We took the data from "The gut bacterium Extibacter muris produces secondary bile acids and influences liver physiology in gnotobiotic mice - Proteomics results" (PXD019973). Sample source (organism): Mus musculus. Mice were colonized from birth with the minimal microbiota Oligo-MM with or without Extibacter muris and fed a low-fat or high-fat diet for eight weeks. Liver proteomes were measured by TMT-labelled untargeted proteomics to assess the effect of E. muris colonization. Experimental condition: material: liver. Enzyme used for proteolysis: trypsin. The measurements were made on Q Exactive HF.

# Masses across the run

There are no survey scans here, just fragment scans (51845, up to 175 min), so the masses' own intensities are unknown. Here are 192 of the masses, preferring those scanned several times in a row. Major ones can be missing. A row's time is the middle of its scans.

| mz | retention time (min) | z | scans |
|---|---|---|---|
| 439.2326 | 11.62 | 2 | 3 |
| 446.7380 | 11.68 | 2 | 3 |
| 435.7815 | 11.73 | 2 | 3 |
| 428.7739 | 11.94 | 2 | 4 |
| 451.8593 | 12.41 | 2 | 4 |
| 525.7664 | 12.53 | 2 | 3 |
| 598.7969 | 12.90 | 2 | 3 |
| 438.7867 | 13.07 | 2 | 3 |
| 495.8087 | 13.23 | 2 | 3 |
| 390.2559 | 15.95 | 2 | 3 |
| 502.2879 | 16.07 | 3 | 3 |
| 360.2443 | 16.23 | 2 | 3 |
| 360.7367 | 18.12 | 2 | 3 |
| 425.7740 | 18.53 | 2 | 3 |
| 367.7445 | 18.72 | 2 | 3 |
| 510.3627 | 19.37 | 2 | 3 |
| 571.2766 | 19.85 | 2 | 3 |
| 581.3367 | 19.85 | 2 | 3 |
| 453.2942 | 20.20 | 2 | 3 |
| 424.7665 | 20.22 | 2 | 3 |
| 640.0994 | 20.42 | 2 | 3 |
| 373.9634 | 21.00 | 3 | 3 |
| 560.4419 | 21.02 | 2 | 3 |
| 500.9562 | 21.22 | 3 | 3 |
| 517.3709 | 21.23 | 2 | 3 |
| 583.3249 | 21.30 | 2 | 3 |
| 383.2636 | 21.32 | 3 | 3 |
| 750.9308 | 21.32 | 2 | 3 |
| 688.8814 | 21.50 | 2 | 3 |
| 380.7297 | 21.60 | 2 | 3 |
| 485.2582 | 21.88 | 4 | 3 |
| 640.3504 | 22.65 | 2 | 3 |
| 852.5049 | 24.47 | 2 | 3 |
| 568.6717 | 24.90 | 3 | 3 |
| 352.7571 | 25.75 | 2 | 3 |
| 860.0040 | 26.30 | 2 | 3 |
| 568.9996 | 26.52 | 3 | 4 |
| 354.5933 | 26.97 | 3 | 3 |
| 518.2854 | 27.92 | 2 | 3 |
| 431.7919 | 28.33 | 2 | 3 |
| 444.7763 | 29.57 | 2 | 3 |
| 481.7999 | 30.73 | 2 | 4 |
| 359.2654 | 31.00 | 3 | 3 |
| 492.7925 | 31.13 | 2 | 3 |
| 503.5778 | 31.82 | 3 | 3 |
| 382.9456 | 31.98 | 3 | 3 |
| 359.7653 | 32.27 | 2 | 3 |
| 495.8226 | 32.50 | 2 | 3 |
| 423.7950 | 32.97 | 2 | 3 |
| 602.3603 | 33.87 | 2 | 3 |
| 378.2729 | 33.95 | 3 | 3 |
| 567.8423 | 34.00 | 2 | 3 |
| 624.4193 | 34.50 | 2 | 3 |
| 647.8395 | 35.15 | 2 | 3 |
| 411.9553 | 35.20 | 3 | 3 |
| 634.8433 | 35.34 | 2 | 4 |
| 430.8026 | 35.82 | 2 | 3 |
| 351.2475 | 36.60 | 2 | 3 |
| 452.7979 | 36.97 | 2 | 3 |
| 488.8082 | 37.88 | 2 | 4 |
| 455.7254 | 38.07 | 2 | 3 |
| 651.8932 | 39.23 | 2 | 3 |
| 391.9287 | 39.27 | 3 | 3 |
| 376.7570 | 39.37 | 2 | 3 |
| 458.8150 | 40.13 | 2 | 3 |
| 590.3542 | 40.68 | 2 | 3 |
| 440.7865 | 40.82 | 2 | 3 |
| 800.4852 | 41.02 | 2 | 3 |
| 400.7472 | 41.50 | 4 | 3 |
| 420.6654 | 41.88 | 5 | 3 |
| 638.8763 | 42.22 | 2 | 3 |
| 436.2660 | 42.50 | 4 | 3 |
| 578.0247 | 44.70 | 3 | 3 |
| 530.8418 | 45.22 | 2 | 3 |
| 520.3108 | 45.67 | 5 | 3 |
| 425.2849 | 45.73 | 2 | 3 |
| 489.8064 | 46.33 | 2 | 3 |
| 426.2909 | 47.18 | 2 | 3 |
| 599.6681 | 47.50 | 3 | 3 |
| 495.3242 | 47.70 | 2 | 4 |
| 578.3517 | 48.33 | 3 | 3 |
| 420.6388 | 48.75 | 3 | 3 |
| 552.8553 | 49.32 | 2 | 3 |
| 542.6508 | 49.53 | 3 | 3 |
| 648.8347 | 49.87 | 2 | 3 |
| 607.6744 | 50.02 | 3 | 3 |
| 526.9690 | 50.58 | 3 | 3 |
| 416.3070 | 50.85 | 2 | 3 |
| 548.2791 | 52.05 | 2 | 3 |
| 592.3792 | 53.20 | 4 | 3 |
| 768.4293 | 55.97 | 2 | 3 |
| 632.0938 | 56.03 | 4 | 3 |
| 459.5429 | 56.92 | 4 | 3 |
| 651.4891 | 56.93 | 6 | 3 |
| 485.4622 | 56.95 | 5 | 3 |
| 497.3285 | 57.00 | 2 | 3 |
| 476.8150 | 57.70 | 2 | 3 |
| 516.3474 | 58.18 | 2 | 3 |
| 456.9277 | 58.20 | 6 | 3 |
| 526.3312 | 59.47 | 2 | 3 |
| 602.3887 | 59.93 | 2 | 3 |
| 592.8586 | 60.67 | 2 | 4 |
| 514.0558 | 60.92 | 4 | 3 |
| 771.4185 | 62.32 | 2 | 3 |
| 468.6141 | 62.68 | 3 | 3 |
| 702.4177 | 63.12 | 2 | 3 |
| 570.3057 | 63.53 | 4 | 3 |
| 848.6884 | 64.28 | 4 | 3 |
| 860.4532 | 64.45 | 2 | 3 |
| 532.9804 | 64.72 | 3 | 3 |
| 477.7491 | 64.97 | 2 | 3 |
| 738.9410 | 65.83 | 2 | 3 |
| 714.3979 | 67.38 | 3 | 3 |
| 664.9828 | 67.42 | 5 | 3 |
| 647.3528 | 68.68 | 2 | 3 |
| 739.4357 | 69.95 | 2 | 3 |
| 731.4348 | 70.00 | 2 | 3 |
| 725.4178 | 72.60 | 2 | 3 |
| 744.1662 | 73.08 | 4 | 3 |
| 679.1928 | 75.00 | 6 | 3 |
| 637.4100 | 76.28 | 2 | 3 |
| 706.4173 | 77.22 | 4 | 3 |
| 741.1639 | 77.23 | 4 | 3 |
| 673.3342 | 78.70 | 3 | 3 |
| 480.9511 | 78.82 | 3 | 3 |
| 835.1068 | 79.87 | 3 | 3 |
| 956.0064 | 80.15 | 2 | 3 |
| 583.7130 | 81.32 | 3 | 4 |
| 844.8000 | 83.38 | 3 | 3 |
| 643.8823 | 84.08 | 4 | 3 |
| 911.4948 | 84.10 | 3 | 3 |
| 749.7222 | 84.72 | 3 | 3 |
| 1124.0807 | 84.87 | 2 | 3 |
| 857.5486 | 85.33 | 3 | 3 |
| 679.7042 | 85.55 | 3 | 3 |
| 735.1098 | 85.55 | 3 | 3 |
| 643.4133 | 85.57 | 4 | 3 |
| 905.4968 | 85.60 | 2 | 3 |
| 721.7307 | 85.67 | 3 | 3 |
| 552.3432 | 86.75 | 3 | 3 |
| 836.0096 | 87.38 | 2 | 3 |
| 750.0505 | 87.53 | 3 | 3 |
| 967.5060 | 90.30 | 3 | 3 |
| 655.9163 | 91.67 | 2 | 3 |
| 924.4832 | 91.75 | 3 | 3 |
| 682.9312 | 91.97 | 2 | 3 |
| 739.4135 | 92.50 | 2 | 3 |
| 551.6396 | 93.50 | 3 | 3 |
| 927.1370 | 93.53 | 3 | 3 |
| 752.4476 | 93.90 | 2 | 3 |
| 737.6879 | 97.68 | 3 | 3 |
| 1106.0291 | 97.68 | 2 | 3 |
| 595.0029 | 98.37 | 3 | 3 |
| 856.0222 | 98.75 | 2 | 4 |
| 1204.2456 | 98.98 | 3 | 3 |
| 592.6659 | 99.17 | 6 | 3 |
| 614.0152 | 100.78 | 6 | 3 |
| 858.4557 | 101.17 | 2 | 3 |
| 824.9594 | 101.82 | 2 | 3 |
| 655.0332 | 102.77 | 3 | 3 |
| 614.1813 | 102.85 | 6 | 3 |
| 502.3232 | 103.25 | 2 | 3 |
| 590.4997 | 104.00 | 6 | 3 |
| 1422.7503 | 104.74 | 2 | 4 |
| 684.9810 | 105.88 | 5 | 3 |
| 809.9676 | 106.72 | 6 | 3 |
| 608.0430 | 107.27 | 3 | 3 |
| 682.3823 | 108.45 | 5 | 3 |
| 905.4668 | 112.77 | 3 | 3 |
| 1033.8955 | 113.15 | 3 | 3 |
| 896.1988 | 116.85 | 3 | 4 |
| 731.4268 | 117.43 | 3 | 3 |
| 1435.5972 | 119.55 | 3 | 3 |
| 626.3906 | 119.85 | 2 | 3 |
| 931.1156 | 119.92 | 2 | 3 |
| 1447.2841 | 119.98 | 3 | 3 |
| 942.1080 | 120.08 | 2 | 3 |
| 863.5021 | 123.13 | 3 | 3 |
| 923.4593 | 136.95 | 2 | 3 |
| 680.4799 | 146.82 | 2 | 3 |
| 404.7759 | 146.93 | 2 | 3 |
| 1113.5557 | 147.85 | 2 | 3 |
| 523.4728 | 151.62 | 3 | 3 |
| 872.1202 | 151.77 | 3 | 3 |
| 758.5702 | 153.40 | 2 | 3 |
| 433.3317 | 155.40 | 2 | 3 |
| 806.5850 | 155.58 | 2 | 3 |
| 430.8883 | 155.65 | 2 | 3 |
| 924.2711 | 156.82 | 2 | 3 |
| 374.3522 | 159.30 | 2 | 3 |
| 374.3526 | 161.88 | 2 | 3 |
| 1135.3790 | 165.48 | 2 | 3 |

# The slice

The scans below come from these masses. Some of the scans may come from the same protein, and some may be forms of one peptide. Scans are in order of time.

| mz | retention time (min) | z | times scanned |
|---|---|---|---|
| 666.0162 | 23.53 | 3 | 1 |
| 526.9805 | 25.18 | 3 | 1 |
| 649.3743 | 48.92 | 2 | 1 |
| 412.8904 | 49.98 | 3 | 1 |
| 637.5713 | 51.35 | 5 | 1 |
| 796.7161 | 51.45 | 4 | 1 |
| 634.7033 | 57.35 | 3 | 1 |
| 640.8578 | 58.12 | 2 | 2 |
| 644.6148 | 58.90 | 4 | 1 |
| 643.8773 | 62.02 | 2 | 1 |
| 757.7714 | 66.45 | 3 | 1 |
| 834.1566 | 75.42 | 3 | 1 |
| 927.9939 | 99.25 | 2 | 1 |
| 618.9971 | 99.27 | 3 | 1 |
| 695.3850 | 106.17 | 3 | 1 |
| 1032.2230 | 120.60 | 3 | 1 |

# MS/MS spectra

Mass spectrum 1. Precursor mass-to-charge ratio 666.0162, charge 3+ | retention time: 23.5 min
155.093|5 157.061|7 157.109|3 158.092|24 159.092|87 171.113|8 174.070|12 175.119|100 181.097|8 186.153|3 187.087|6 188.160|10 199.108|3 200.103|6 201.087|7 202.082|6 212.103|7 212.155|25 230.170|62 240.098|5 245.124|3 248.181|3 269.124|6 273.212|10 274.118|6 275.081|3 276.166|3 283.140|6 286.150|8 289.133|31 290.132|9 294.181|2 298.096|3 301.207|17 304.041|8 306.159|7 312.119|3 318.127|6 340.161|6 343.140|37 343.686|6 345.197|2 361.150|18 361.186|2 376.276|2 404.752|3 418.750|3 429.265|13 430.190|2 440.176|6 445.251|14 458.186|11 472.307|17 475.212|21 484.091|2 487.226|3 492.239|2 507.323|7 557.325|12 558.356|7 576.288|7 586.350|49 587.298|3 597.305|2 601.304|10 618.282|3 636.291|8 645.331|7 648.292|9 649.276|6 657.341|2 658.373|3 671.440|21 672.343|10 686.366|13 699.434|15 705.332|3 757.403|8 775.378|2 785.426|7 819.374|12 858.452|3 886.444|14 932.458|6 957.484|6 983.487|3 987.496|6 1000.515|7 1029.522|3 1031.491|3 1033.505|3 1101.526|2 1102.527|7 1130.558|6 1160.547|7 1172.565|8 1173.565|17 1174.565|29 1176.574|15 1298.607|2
What each peak is: 175.12 y1 +R | 601.30 y6 | 672.34 y7 +A | 785.43 y8 +I | 1000.52 y10 +NT | 1160.55 y11 +C(+57.02) | 472.31 b2 +(+229.16)-KN | 586.35 b3 +N | 699.43 b4 +I | 418.75 b5^2 +H | 157.11 y1-H2O | 158.09 y1-NH3 | 245.12 y2-NH3 | 487.23 y5-NH3 | 983.49 y10-NH3 | 597.31 b8-H2O^2 | 558.36 a3 | 671.44 a4 | 283.14 internal APN | 340.16 internal PNAG | 230.17 whole tag
Candidates:
1. (+229.16)-KNNIHC(+57.02)NTIAPNAGSR (probable)
2. K(+229.16)NNIHC(+57.02)NTIAPNAGSR (unlikely)
The fragments leave the site open.

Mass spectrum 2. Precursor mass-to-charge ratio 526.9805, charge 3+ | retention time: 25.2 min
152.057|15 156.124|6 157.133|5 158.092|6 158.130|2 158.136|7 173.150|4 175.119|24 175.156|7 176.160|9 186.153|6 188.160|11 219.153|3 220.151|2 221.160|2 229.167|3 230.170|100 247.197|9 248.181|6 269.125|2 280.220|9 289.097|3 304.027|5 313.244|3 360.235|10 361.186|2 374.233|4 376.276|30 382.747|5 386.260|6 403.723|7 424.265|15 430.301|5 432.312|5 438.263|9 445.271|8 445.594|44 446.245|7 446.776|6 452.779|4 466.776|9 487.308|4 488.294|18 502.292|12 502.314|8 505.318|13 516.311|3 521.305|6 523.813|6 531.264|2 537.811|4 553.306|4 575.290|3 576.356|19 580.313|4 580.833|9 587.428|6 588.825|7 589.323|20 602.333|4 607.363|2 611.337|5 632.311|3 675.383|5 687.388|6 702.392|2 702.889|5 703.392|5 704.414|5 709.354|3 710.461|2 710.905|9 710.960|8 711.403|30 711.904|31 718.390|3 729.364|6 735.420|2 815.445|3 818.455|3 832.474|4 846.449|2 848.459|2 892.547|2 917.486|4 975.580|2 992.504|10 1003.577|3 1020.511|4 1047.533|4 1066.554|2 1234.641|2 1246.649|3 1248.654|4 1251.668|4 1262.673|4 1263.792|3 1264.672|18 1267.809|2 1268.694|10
What each peak is: 376.28 y1 +K(+229.16) | 505.32 y2 +E | 576.36 y3 +A | 704.41 y4 +Q | 832.47 y5 +Q | 992.50 y6 +C(+57.02) | 587.43 b1 +(+229.16)-K(+229.16) | 374.23 b2^2 +C(+57.02) | 438.26 b3^2 +Q | 1003.58 b4 +Q | 502.29 b4^2 | 537.81 b5^2 +A | 602.33 b6^2 +E | 487.31 y2-H2O | 488.29 y2-NH3 | 687.39 y4-NH3 | 815.45 y5-NH3 | 975.58 a4 | 521.31 prec-NH3^3 | 230.17 whole tag
Candidates:
1. (+229.16)-K(+229.16)C(+57.02)QQAEK(+229.16) (confident)

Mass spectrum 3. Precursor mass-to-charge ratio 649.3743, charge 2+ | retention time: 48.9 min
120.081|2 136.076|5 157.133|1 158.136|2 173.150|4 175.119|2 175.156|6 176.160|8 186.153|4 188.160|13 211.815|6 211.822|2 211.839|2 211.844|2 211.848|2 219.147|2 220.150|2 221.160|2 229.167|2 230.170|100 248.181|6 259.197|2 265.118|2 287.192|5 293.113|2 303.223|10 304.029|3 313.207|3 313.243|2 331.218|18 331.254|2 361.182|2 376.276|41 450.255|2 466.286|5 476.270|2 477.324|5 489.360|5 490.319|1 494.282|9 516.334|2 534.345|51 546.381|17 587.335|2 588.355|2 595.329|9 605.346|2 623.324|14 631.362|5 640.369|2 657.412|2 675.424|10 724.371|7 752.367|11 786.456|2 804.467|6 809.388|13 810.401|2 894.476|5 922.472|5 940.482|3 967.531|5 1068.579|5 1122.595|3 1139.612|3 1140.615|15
What each peak is: 376.28 y1 +K(+229.16) | 489.36 y2 +L | 546.38 y3 +G | 675.42 y4 +E | 804.47 y5 +E | 967.53 y6 +Y | 331.22 b1 +(+229.16)-T | 494.28 b2 +Y | 623.32 b3 +E | 752.37 b4 +E | 809.39 b5 +G | 922.47 b6 +L | 657.41 y4-H2O | 786.46 y5-H2O | 476.27 b2-H2O | 303.22 a1 | 466.29 a2 | 595.33 a3 | 724.37 a4 | 894.48 a6 | 640.37 prec-H2O^2 | 136.08 Y immonium | 230.17 whole tag
Candidates:
1. (+229.16)-TYEEGLK(+229.16) (confident)

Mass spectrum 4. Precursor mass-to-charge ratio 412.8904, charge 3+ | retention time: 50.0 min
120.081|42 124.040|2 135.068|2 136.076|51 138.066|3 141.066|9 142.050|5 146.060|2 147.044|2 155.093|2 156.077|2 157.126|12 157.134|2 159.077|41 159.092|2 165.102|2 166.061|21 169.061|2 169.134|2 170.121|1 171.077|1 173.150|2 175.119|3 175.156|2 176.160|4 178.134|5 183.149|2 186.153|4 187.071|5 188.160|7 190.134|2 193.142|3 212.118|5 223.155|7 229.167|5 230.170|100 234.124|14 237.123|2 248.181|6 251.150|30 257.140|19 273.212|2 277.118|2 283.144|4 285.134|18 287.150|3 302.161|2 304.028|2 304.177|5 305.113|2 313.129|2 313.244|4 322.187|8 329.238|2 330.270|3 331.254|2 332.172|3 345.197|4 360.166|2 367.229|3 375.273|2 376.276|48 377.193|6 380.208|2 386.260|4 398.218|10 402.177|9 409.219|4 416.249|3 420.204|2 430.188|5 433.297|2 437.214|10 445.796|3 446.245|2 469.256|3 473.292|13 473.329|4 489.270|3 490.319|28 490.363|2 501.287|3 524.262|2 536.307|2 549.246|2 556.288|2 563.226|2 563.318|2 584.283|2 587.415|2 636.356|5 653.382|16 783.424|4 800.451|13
What each peak is: 376.28 y1 +K(+229.16) | 490.32 y2 +N | 653.38 y3 +Y | 800.45 y4 +F | 469.26 y5^2 +H | 187.07 b2 +DA | 437.21 b4 +IH | 584.28 b5 +F | 473.29 y2-NH3 | 636.36 y3-NH3 | 783.42 y4-NH3 | 169.06 b2-H2O | 159.08 a2 | 409.22 a4 | 556.29 a5 | 322.19 internal AIH | 398.22 internal IHF | 120.08 F immonium | 136.08 Y immonium | 230.17 whole tag
Candidates:
1. DAIHFYNK(+229.16) (confident)

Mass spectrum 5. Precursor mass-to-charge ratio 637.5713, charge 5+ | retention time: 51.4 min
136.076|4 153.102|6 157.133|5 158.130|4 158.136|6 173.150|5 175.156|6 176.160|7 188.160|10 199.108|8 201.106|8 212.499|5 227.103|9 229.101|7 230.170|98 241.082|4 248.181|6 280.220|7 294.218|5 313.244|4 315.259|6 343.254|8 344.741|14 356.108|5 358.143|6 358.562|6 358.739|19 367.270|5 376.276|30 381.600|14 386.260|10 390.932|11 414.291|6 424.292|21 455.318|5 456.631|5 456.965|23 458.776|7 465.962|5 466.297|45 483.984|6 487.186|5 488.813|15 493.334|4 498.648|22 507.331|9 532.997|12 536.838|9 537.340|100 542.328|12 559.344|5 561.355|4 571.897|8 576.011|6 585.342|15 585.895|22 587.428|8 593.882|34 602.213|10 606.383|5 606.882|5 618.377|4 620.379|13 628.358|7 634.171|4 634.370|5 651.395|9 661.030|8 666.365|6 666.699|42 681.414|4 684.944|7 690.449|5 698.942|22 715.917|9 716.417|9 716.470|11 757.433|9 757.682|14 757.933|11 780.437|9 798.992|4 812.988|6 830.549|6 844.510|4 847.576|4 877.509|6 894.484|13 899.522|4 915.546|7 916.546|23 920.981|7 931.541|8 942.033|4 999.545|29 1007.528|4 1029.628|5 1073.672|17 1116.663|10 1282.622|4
What each peak is: 376.28 y1 +K(+229.16) | 367.27 y2^2 +K(+229.16) | 847.58 y3 +N | 424.29 y3^2 | 488.81 y4^2 +E | 1073.67 y5 +P | 537.34 y5^2 | 358.56 y5^3 | 593.88 y6^2 +L | 651.40 y7^2 +D | 715.92 y8^2 +E | 780.44 y9^2 +E | 894.48 y11^2 +PM | 1007.53 y13^2 +PE | 587.43 b1 +(+229.16)-K(+229.16) | 294.22 b1^2 | 716.47 b2 +E | 358.74 b2^2 | 585.90 b4^2 +PK(+229.16) | 390.93 b4^3 | 698.94 b6^2 +PE | 466.30 b6^3 | 498.65 b7^3 +P | 812.99 b8^2 +M | 542.33 b8^3 | 877.51 b9^2 +E | 585.34 b9^3 | 942.03 b10^2 +E | 628.36 b10^3 | 999.55 b11^2 +D | 666.70 b11^3 | 830.55 y3-NH3 | 634.17 prec-NH3^5 | 199.11 internal EP-CO | 201.11 internal PM-CO | 227.10 internal EP | 229.10 internal PM | 358.14 internal EPM | 455.32 internal PK(+229.16) | 487.19 internal EPME | 602.21 internal PMEED | 681.41 internal EPK(+229.16)P | 230.17 whole tag | 634.37 prec-NH3^5 M+1 | 716.42 y8^2 M+1
Candidates:
1. (+229.16)-K(+229.16)EPK(+229.16)PEPMEEDLPENK(+229.16)K(+229.16) (confident)

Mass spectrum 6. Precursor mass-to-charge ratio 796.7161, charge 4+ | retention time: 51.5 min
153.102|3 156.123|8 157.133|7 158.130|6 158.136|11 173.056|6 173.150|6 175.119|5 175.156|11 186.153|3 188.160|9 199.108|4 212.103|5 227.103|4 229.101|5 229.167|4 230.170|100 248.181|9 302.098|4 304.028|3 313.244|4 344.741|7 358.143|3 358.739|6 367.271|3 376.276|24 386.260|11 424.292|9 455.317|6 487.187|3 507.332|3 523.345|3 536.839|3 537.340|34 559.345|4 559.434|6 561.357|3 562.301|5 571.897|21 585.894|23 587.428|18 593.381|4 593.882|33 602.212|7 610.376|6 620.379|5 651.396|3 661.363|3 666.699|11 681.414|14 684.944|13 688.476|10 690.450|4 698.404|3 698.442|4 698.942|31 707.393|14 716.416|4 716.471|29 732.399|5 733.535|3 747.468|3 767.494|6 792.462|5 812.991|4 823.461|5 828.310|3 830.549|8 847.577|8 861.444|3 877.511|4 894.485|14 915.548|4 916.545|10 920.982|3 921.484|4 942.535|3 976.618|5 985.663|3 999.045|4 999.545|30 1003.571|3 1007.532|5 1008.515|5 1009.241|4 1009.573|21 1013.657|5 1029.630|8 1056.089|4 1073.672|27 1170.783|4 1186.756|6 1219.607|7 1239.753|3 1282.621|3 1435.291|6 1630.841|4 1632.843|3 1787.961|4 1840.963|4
The same neutral mass as scan 5, at another charge and at about the same time. Recurring here: scan 5's y3, y3^2, y5, y5^2, y6^2, y7^2, y11^2 and y13^2.
What each peak is: 376.28 y1 +K(+229.16) | 733.54 y2 +K(+229.16) | 367.27 y2^2 | 847.58 y3 +N | 424.29 y3^2 | 976.62 y4 +E | 1073.67 y5 +P | 537.34 y5^2 | 1186.76 y6 +L | 593.88 y6^2 | 651.40 y7^2 +D | 1787.96 y11 | 894.49 y11^2 | 1007.53 y13^2 +PE | 823.46 y15^3 +PK(+229.16) | 587.43 b1 +(+229.16)-K(+229.16) | 716.47 b2 +E | 358.74 b2^2 | 1170.78 b4 +PK(+229.16) | 585.89 b4^2 | 698.94 b6^2 +PE | 747.47 b7^2 +P | 812.99 b8^2 +M | 877.51 b9^2 +E | 999.55 b11^2 +ED | 666.70 b11^3 | 1056.09 b12^2 +L | 830.55 y3-NH3 | 559.43 a1 | 688.48 a2 | 792.46 prec-NH3^4 | 199.11 internal EP-CO | 227.10 internal EP | 229.10 internal PM | 358.14 internal EPM | 455.32 internal PK(+229.16) | 487.19 internal EPME | 602.21 internal PMEED | 681.41 internal EPK(+229.16)P | 698.40 internal PENK(+229.16) | 230.17 whole tag
Candidates:
1. (+229.16)-K(+229.16)EPK(+229.16)PEPMEEDLPENK(+229.16)K(+229.16) (confident)

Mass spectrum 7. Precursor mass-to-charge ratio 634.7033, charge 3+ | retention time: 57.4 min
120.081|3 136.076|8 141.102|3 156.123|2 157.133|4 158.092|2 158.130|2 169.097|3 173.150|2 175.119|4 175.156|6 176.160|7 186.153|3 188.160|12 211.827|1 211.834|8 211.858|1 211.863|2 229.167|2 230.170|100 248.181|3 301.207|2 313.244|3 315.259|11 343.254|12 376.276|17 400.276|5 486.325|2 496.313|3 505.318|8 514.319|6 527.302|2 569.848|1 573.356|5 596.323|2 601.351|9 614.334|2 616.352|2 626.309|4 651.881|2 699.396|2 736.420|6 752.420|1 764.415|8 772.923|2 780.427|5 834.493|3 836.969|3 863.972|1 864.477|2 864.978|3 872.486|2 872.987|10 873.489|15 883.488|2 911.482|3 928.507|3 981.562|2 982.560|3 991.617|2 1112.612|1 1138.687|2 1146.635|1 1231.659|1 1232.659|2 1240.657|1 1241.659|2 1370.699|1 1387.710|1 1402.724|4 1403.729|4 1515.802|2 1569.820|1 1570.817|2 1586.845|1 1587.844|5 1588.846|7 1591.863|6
What each peak is: 376.28 y1 +K(+229.16) | 505.32 y2 +E | 991.62 y4 +K(+229.16)E | 496.31 y4^2 | 1138.69 y5 +F | 569.85 y5^2 | 780.43 y9^2 | 343.25 b1 +(+229.16)-I | 400.28 b2 +G | 514.32 b3 +N | 601.35 b4 +S | 764.42 b5 +Y | 911.48 b6 +F | 699.40 b8^2 +K(+229.16)E | 616.35 y3-H2O | 315.26 a1 | 486.33 a3 | 573.36 a4 | 736.42 a5 | 883.49 a6 | 120.08 F immonium | 136.08 Y immonium | 230.17 whole tag
Candidates:
1. (+229.16)-IGNSYFK(+229.16)EEK(+229.16) (confident)

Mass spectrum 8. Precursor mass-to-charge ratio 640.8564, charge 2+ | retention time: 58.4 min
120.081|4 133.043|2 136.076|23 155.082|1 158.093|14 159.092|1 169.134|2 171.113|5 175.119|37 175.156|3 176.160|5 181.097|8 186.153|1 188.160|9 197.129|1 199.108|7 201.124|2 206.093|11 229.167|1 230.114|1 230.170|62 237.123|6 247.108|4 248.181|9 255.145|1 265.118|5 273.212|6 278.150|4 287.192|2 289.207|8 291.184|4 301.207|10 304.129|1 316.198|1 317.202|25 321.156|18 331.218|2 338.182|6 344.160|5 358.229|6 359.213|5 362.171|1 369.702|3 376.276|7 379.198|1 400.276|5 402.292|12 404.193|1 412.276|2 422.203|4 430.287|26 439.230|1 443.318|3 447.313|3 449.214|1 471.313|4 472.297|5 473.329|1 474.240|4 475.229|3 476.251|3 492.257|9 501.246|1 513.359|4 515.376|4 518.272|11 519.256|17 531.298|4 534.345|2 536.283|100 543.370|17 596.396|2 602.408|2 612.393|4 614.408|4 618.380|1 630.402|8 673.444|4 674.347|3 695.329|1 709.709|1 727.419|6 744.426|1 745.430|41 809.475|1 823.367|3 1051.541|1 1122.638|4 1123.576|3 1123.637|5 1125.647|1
What each peak is: 175.12 y1 +R | 338.18 y2 +Y | 439.23 y3 +T | 536.28 y4 +P | 317.20 b1 +(+229.16)-S | 430.29 b2 +L | 543.37 b3 +L | 630.40 b4 +S | 745.43 b5 +D | 158.09 y1-NH3 | 321.16 y2-NH3 | 422.20 y3-NH3 | 518.27 y4-H2O | 519.26 y4-NH3 | 474.24 y8-NH3^2 | 412.28 b2-H2O | 612.39 b4-H2O | 727.42 b5-H2O | 289.21 a1 | 402.29 a2 | 515.38 a3 | 602.41 a4 | 171.11 internal PT-CO | 181.10 internal PT-H2O | 199.11 internal PT | 201.12 internal LS | 237.12 internal TY-CO | 247.11 internal TY-H2O | 265.12 internal TY | 344.16 internal PTY-H2O | 362.17 internal PTY | 136.08 Y immonium | 230.17 whole tag
Candidates:
1. (+229.16)-SLLSDPTYR (confident)

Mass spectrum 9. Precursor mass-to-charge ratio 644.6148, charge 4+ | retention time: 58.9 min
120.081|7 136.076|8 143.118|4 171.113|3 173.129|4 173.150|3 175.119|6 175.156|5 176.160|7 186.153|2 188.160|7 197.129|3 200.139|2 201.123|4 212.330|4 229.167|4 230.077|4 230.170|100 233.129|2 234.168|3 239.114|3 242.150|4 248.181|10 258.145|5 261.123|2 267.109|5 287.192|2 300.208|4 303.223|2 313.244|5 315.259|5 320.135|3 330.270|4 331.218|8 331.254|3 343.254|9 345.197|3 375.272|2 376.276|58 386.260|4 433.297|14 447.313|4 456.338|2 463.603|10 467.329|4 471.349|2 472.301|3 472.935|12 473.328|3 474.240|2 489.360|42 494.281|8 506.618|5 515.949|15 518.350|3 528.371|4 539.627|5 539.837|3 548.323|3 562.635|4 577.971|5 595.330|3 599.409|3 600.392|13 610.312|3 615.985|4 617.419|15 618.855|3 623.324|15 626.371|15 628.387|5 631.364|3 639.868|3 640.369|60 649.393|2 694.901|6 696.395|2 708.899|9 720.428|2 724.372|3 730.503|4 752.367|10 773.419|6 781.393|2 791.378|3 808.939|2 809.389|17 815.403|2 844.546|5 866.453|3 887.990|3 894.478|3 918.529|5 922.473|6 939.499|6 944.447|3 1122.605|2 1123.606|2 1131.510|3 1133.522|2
Against scan 3, this peptide measures about 1277.70 Da heavier. The peaks in common include that scan's b1, b2, b3, b4, b5, b6, y1 and y2.
What each peak is: 376.28 y1 +K(+229.16) | 489.36 y2 +L | 617.42 y3 +Q | 730.50 y4 +L | 844.55 y5 +N | 331.22 b1 +(+229.16)-T | 494.28 b2 +Y | 623.32 b3 +E | 752.37 b4 +E | 809.39 b5 +G | 922.47 b6 +L | 640.37 b7^2 +K(+229.16) | 708.90 b8^2 +H | 472.94 b8^3 | 773.42 b9^2 +E | 515.95 b9^3 | 808.94 b10^2 +A | 539.63 b10^3 | 866.45 b11^2 +N(+0.98) | 577.97 b11^3 | 615.99 b12^3 +N | 471.35 y2-H2O | 599.41 y3-H2O | 600.39 y3-NH3 | 791.38 b5-H2O | 631.36 b7-H2O^2 | 303.22 a1 | 595.33 a3 | 724.37 a4 | 781.39 a5 | 894.48 a6 | 143.12 internal GL-CO | 171.11 internal GL | 230.08 internal N(+0.98)N | 239.11 internal HE-CO | 242.15 internal LQ | 267.11 internal HE | 528.37 internal GLK(+229.16) | 136.08 Y immonium | 230.17 whole tag
Candidates:
1. (+229.16)-TYEEGLK(+229.16)HEAN(+0.98)NLQLK(+229.16) (probable)

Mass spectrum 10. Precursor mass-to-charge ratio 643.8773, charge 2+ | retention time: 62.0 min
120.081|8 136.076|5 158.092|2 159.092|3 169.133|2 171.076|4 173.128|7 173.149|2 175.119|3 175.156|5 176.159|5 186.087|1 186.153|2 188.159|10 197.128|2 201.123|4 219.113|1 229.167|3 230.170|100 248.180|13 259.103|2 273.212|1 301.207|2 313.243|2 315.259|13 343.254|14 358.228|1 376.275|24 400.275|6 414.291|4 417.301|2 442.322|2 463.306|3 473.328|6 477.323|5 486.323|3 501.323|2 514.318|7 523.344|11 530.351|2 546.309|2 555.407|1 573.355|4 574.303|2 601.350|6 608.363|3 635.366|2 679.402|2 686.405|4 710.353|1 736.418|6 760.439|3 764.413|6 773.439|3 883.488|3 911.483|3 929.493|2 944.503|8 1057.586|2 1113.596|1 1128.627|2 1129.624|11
Compared with scan 7, this peptide measures about 615.35 Da lighter. Shared peaks include scan 7's b1, b2, b3, b4, b5, b6 and y1. Moved by the same mass: scan 7's y5 to 523.34 (y2 here).
What each peak is: 376.28 y1 +K(+229.16) | 523.34 y2 +F | 686.41 y3 +Y | 773.44 y4 +S | 944.50 y6 +GN | 343.25 b1 +(+229.16)-I | 400.28 b2 +G | 514.32 b3 +N | 601.35 b4 +S | 764.41 b5 +Y | 911.48 b6 +F | 315.26 a1 | 486.32 a3 | 573.36 a4 | 736.42 a5 | 883.49 a6 | 635.37 prec-NH3^2 | 259.10 internal GNS | 120.08 F immonium | 136.08 Y immonium | 230.17 whole tag
Candidates:
1. (+229.16)-IGNSYFK(+229.16) (confident)

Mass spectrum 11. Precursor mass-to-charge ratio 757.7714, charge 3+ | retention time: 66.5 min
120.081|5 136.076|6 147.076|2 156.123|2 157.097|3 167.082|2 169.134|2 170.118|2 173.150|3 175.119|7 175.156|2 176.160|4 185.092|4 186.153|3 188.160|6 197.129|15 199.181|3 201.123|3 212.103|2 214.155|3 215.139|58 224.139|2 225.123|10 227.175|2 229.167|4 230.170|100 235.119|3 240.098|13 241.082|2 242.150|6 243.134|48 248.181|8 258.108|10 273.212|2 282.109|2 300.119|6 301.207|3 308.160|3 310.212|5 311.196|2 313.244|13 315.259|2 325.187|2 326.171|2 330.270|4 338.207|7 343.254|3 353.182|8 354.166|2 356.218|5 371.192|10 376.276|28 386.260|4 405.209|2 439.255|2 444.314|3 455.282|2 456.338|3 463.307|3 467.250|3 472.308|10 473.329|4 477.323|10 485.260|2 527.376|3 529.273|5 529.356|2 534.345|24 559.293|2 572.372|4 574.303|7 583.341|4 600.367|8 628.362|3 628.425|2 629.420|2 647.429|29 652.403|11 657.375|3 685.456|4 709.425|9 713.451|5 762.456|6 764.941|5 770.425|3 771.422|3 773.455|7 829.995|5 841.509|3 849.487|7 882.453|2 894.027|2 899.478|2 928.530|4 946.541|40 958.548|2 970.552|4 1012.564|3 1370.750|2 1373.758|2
What each peak is: 376.28 y1 +K(+229.16) | 477.32 y2 +T | 534.35 y3 +G | 647.43 y4 +L | 762.46 y5 +D | 849.49 y6 +S | 946.54 y7 +P | 652.40 y8^2 +K(+229.16) | 709.43 y9^2 +N | 773.46 y10^2 +Q | 830.00 y11^2 +L | 894.03 y12^2 +Q | 958.55 y13^2 +E | 243.13 b2 +EL | 356.22 b3 +I | 485.26 b4 +E | 629.42 y4-H2O | 928.53 y7-H2O | 764.94 y10-NH3^2 | 225.12 b2-H2O | 338.21 b3-H2O | 467.25 b4-H2O | 215.14 a2 | 157.10 internal PS-CO | 167.08 internal PS-H2O | 185.09 internal PS | 199.18 internal LI-CO | 214.16 internal QL-CO | 227.18 internal LI | 240.10 internal EQ-H2O | 242.15 internal QL | 258.11 internal EQ | 282.11 internal PSD-H2O | 300.12 internal PSD | 353.18 internal IEQ-H2O | 371.19 internal IEQ | 444.31 internal NK(+229.16)-CO | 472.31 internal NK(+229.16) | 600.37 internal QNK(+229.16) | 657.38 internal K(+229.16)PSD | 713.45 internal LQNK(+229.16) | 230.17 whole tag
Candidates:
1. ELIEQLQNK(+229.16)PSDLGTK(+229.16) (confident)

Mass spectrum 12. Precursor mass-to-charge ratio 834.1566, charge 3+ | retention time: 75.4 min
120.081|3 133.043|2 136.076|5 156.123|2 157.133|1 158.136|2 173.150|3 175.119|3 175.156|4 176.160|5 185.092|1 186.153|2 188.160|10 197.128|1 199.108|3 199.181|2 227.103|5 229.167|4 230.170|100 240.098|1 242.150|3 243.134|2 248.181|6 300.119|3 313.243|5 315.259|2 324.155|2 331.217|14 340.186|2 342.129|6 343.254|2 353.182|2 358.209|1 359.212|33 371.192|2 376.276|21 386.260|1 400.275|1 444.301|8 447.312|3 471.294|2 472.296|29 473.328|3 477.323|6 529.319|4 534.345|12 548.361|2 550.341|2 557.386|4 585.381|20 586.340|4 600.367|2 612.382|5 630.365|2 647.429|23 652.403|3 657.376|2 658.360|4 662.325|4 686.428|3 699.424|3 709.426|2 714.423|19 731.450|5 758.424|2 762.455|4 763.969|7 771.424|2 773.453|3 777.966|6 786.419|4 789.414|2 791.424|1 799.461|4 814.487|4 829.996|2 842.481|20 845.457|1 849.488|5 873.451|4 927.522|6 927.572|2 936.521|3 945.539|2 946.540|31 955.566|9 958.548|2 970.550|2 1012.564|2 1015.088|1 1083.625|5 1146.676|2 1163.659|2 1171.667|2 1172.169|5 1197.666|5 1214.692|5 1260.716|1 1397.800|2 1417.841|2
Compared with scan 11, this peptide measures about 229.16 Da heavier. Shared peaks include that scan's y5, y6, y7, y8^2, y9^2, y10^2, y11^2 and y13^2. Moved by the same mass: that scan's b2 to 472.30, b3 to 585.38, b4 to 714.42.
What each peak is: 376.28 y1 +K(+229.16) | 477.32 y2 +T | 534.35 y3 +G | 647.43 y4 +L | 762.46 y5 +D | 849.49 y6 +S | 946.54 y7 +P | 652.40 y8^2 +K(+229.16) | 1417.84 y9 +N | 709.43 y9^2 | 773.45 y10^2 +Q | 830.00 y11^2 +L | 958.55 y13^2 +EQ | 1015.09 y14^2 +I | 359.21 b1 +(+229.16)-E | 472.30 b2 +L | 585.38 b3 +I | 714.42 b4 +E | 842.48 b5 +Q | 955.57 b6 +L | 1083.63 b7 +Q | 1197.67 b8 +N | 777.97 b9^2 +K(+229.16) | 927.52 b12^2 +PSD | 331.22 a1 | 444.30 a2 | 557.39 a3 | 686.43 a4 | 814.49 a5 | 927.57 a6 | 185.09 internal PS | 242.15 internal QL | 243.13 internal IE | 300.12 internal PSD | 353.18 internal IEQ-H2O | 371.19 internal IEQ | 600.37 internal QNK(+229.16) | 657.38 internal K(+229.16)PSD | 230.17 whole tag
Candidates:
1. (+229.16)-ELIEQLQNK(+229.16)PSDLGTK(+229.16) (confident)

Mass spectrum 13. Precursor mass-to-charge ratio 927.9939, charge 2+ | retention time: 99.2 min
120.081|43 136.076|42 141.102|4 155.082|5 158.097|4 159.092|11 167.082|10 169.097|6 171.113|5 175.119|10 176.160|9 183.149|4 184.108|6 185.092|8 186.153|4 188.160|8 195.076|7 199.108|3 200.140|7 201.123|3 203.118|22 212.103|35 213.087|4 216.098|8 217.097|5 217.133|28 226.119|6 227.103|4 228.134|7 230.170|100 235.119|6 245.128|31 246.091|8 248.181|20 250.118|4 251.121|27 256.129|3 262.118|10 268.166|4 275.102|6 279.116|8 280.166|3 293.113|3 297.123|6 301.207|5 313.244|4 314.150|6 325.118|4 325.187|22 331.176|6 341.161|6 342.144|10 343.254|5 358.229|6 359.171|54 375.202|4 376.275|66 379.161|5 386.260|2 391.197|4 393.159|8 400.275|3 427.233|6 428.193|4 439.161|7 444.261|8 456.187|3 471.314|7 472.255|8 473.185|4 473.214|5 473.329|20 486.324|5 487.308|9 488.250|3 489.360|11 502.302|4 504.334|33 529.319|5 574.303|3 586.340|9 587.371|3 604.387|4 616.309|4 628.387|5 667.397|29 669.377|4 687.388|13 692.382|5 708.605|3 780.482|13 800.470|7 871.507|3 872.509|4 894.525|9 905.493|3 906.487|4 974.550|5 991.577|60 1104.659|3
What each peak is: 376.28 y1 +K(+229.16) | 504.33 y2 +Q | 667.40 y3 +Y | 780.48 y4 +L | 894.53 y5 +N | 991.58 y6 +P | 1104.66 y7 +L | 279.12 b2 +FM | 393.16 b3 +N | 486.32 y2-H2O | 487.31 y2-NH3 | 974.55 y6-NH3 | 473.19 b4-NH3 | 251.12 a2 | 325.19 internal NLP | 359.17 internal NPF | 375.20 internal FNL | 391.20 internal NLY | 472.26 internal PFNL | 473.21 internal NPFN | 488.25 internal PNLY | 616.31 internal PNLYQ | 120.08 F immonium | 136.08 Y immonium | 230.17 whole tag
Candidates:
1. FMNPFNLPNLYQK(+229.16) (confident)

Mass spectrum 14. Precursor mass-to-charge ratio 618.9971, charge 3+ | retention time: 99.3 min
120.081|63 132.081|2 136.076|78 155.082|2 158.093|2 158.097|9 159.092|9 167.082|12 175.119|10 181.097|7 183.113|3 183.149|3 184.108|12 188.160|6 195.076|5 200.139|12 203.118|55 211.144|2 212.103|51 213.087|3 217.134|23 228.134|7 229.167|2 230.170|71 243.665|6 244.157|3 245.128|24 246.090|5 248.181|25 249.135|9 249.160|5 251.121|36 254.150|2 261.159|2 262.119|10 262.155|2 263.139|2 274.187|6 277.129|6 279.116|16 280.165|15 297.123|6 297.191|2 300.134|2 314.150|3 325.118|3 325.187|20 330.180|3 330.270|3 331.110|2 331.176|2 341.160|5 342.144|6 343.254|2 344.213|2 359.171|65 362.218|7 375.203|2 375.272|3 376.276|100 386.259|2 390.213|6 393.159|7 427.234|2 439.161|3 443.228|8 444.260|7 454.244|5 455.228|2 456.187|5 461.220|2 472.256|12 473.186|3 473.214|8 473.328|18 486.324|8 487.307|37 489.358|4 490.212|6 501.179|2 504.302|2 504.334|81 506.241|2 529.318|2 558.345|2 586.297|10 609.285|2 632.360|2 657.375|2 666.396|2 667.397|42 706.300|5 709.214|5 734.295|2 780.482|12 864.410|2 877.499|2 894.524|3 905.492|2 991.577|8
Same neutral mass as scan 13, in a different charge state and at about the same time. Recurring here: scan 13's b2, b3, y1, y2, y3, y4, y5 and y6.
What each peak is: 376.28 y1 +K(+229.16) | 504.33 y2 +Q | 667.40 y3 +Y | 780.48 y4 +L | 894.52 y5 +N | 991.58 y6 +P | 279.12 b2 +FM | 393.16 b3 +N | 490.21 b4 +P | 864.41 b7 +FNL | 486.32 y2-H2O | 487.31 y2-NH3 | 244.16 y2-NH3^2 | 877.50 y5-NH3 | 473.19 b4-NH3 | 734.30 b6-NH3 | 251.12 a2 | 183.15 internal LP-CO | 184.11 internal NP-CO | 200.14 internal NL-CO | 211.14 internal LP | 212.10 internal NP | 217.13 internal PF-CO | 228.13 internal NL | 245.13 internal PF | 246.09 internal MN | 262.12 internal FN | 325.19 internal NLP | 359.17 internal NPF | 375.20 internal FNL | 472.26 internal PFNL | 473.21 internal NPFN | 120.08 F immonium | 136.08 Y immonium | 230.17 whole tag
Candidates:
1. FMNPFNLPNLYQK(+229.16) (confident)

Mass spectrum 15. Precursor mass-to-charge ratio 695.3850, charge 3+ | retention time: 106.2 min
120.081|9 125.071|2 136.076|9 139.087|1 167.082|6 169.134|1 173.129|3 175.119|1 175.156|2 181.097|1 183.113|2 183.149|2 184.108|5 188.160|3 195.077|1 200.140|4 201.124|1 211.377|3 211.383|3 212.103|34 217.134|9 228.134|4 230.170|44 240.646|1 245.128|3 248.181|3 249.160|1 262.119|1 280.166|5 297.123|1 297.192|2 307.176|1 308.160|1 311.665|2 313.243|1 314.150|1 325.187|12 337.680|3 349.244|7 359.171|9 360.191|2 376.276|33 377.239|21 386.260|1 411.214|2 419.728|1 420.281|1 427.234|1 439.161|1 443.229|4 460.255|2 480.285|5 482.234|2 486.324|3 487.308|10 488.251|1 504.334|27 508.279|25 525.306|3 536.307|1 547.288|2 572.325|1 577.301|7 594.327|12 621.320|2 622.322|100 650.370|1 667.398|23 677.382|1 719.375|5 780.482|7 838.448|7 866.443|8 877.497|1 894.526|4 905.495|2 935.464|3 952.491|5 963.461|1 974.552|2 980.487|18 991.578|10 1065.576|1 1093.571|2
Relative to scan 13, this peptide measures about 229.16 Da heavier. Recurring here: that scan's y1, y2, y3, y4, y5 and y6. Moved by the same mass: scan 13's b2 to 508.28, b3 to 622.32.
What each peak is: 376.28 y1 +K(+229.16) | 504.33 y2 +Q | 667.40 y3 +Y | 780.48 y4 +L | 894.53 y5 +N | 991.58 y6 +P | 377.24 b1 +(+229.16)-F | 508.28 b2 +M | 622.32 b3 +N | 719.38 b4 +P | 866.44 b5 +F | 980.49 b6 +N | 1093.57 b7 +L | 486.32 y2-H2O | 487.31 y2-NH3 | 650.37 y3-NH3 | 877.50 y5-NH3 | 974.55 y6-NH3 | 963.46 b6-NH3 | 349.24 a1 | 480.29 a2 | 594.33 a3 | 838.45 a5 | 952.49 a6 | 1065.58 a7 | 184.11 internal NP-CO | 200.14 internal NL-CO | 212.10 internal NP | 217.13 internal PF-CO | 228.13 internal NL | 245.13 internal PF | 262.12 internal FN | 325.19 internal NLP | 359.17 internal NPF | 488.25 internal PNLY | 120.08 F immonium | 136.08 Y immonium | 230.17 whole tag
Candidates:
1. (+229.16)-FMNPFNLPNLYQK(+229.16) (confident)

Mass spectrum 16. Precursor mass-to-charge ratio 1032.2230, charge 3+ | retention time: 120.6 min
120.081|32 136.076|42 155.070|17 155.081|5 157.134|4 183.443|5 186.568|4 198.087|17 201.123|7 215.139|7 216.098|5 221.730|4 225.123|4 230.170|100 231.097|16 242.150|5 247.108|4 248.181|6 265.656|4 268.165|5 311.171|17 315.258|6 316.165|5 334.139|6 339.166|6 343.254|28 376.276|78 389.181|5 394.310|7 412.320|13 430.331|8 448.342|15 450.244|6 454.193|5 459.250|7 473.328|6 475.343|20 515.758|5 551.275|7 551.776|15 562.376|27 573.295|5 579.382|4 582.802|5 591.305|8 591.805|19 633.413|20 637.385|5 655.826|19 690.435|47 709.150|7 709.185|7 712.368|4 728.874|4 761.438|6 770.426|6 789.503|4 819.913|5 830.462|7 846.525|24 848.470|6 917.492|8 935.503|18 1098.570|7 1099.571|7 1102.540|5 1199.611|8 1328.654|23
What each peak is: 376.28 y1 +K(+229.16) | 475.34 y2 +V | 562.38 y3 +S | 633.41 y4 +A | 690.44 y5 +G | 789.50 y6 +V | 846.53 y7 +G | 343.25 b1 +(+229.16)-L | 761.44 b5 | 848.47 b6 +S | 935.50 b7 +S | 1098.57 b8 +Y | 1199.61 b9 +T | 1328.65 b10 +E | 830.46 b6-H2O | 917.49 b7-H2O | 315.26 a1 | 198.09 internal QS-H2O | 201.12 internal SI | 216.10 internal QS | 231.10 internal TE | 242.15 internal LQ | 120.08 F immonium | 136.08 Y immonium | 230.17 whole tag | 1099.57 b8 M+1
Candidates:
1. (+229.16)-LPSFSSSYTELQSIMYALGVGASVK(+229.16) with an M+1 precursor (probable)
2. (+229.16)-LPSFSSSYTELQ(+0.98)SIMYALGVGASVK(+229.16) (unlikely)
Deamidation and a 13C precursor both add about 1 Da.

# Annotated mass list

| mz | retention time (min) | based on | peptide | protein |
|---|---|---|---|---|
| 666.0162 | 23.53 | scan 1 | (+229.16)-KNNIHC(+57.02)NTIAPNAGSR (site uncertain) | Hsd17b4 |
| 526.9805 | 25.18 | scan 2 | (+229.16)-K(+229.16)C(+57.02)QQAEK(+229.16) | Stip1 |
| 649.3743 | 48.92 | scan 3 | (+229.16)-TYEEGLK(+229.16) | Stip1 |
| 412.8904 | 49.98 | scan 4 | DAIHFYNK(+229.16) | Stip1 |
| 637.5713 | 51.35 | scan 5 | (+229.16)-K(+229.16)EPK(+229.16)PEPMEEDLPENK(+229.16)K(+229.16) | Stip1 |
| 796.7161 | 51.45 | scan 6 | (+229.16)-K(+229.16)EPK(+229.16)PEPMEEDLPENK(+229.16)K(+229.16) | Stip1 |
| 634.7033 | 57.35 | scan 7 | (+229.16)-IGNSYFK(+229.16)EEK(+229.16) | Stip1 |
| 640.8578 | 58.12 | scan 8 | (+229.16)-SLLSDPTYR | Stip1 |
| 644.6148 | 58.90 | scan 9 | (+229.16)-TYEEGLK(+229.16)HEAN(+0.98)NLQLK(+229.16) | Stip1 |
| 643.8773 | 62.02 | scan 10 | (+229.16)-IGNSYFK(+229.16) | Stip1 |
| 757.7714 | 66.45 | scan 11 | ELIEQLQNK(+229.16)PSDLGTK(+229.16) | Stip1 |
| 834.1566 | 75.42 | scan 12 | (+229.16)-ELIEQLQNK(+229.16)PSDLGTK(+229.16) | Stip1 |
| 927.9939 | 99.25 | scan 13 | FMNPFNLPNLYQK(+229.16) | Stip1 |
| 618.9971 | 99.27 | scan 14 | FMNPFNLPNLYQK(+229.16) | Stip1 |
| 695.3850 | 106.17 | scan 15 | (+229.16)-FMNPFNLPNLYQK(+229.16) | Stip1 |
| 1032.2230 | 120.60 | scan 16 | (+229.16)-LPSFSSSYTELQSIMYALGVGASVK(+229.16) with an M+1 precursor | Hsd17b4 |

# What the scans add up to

- Scans 1 and 16: 2 peptides of Peroxisomal multifunctional enzyme type 2 (Hsd17b4, P51660). These scans cover residues 184-199 and 331-355 of its 735 residues.
- Scans 2, 3, 4, 5, 6, 7, 8, 9, 10, 11, 12, 13, 14 and 15: 10 peptides of Stress-induced-phosphoprotein 1 (Stip1, Q60864). These scans cover residues 94-109, 124-136, 145-169, 207-223, 306-315, 318-325 and 338-344 of its 543 residues.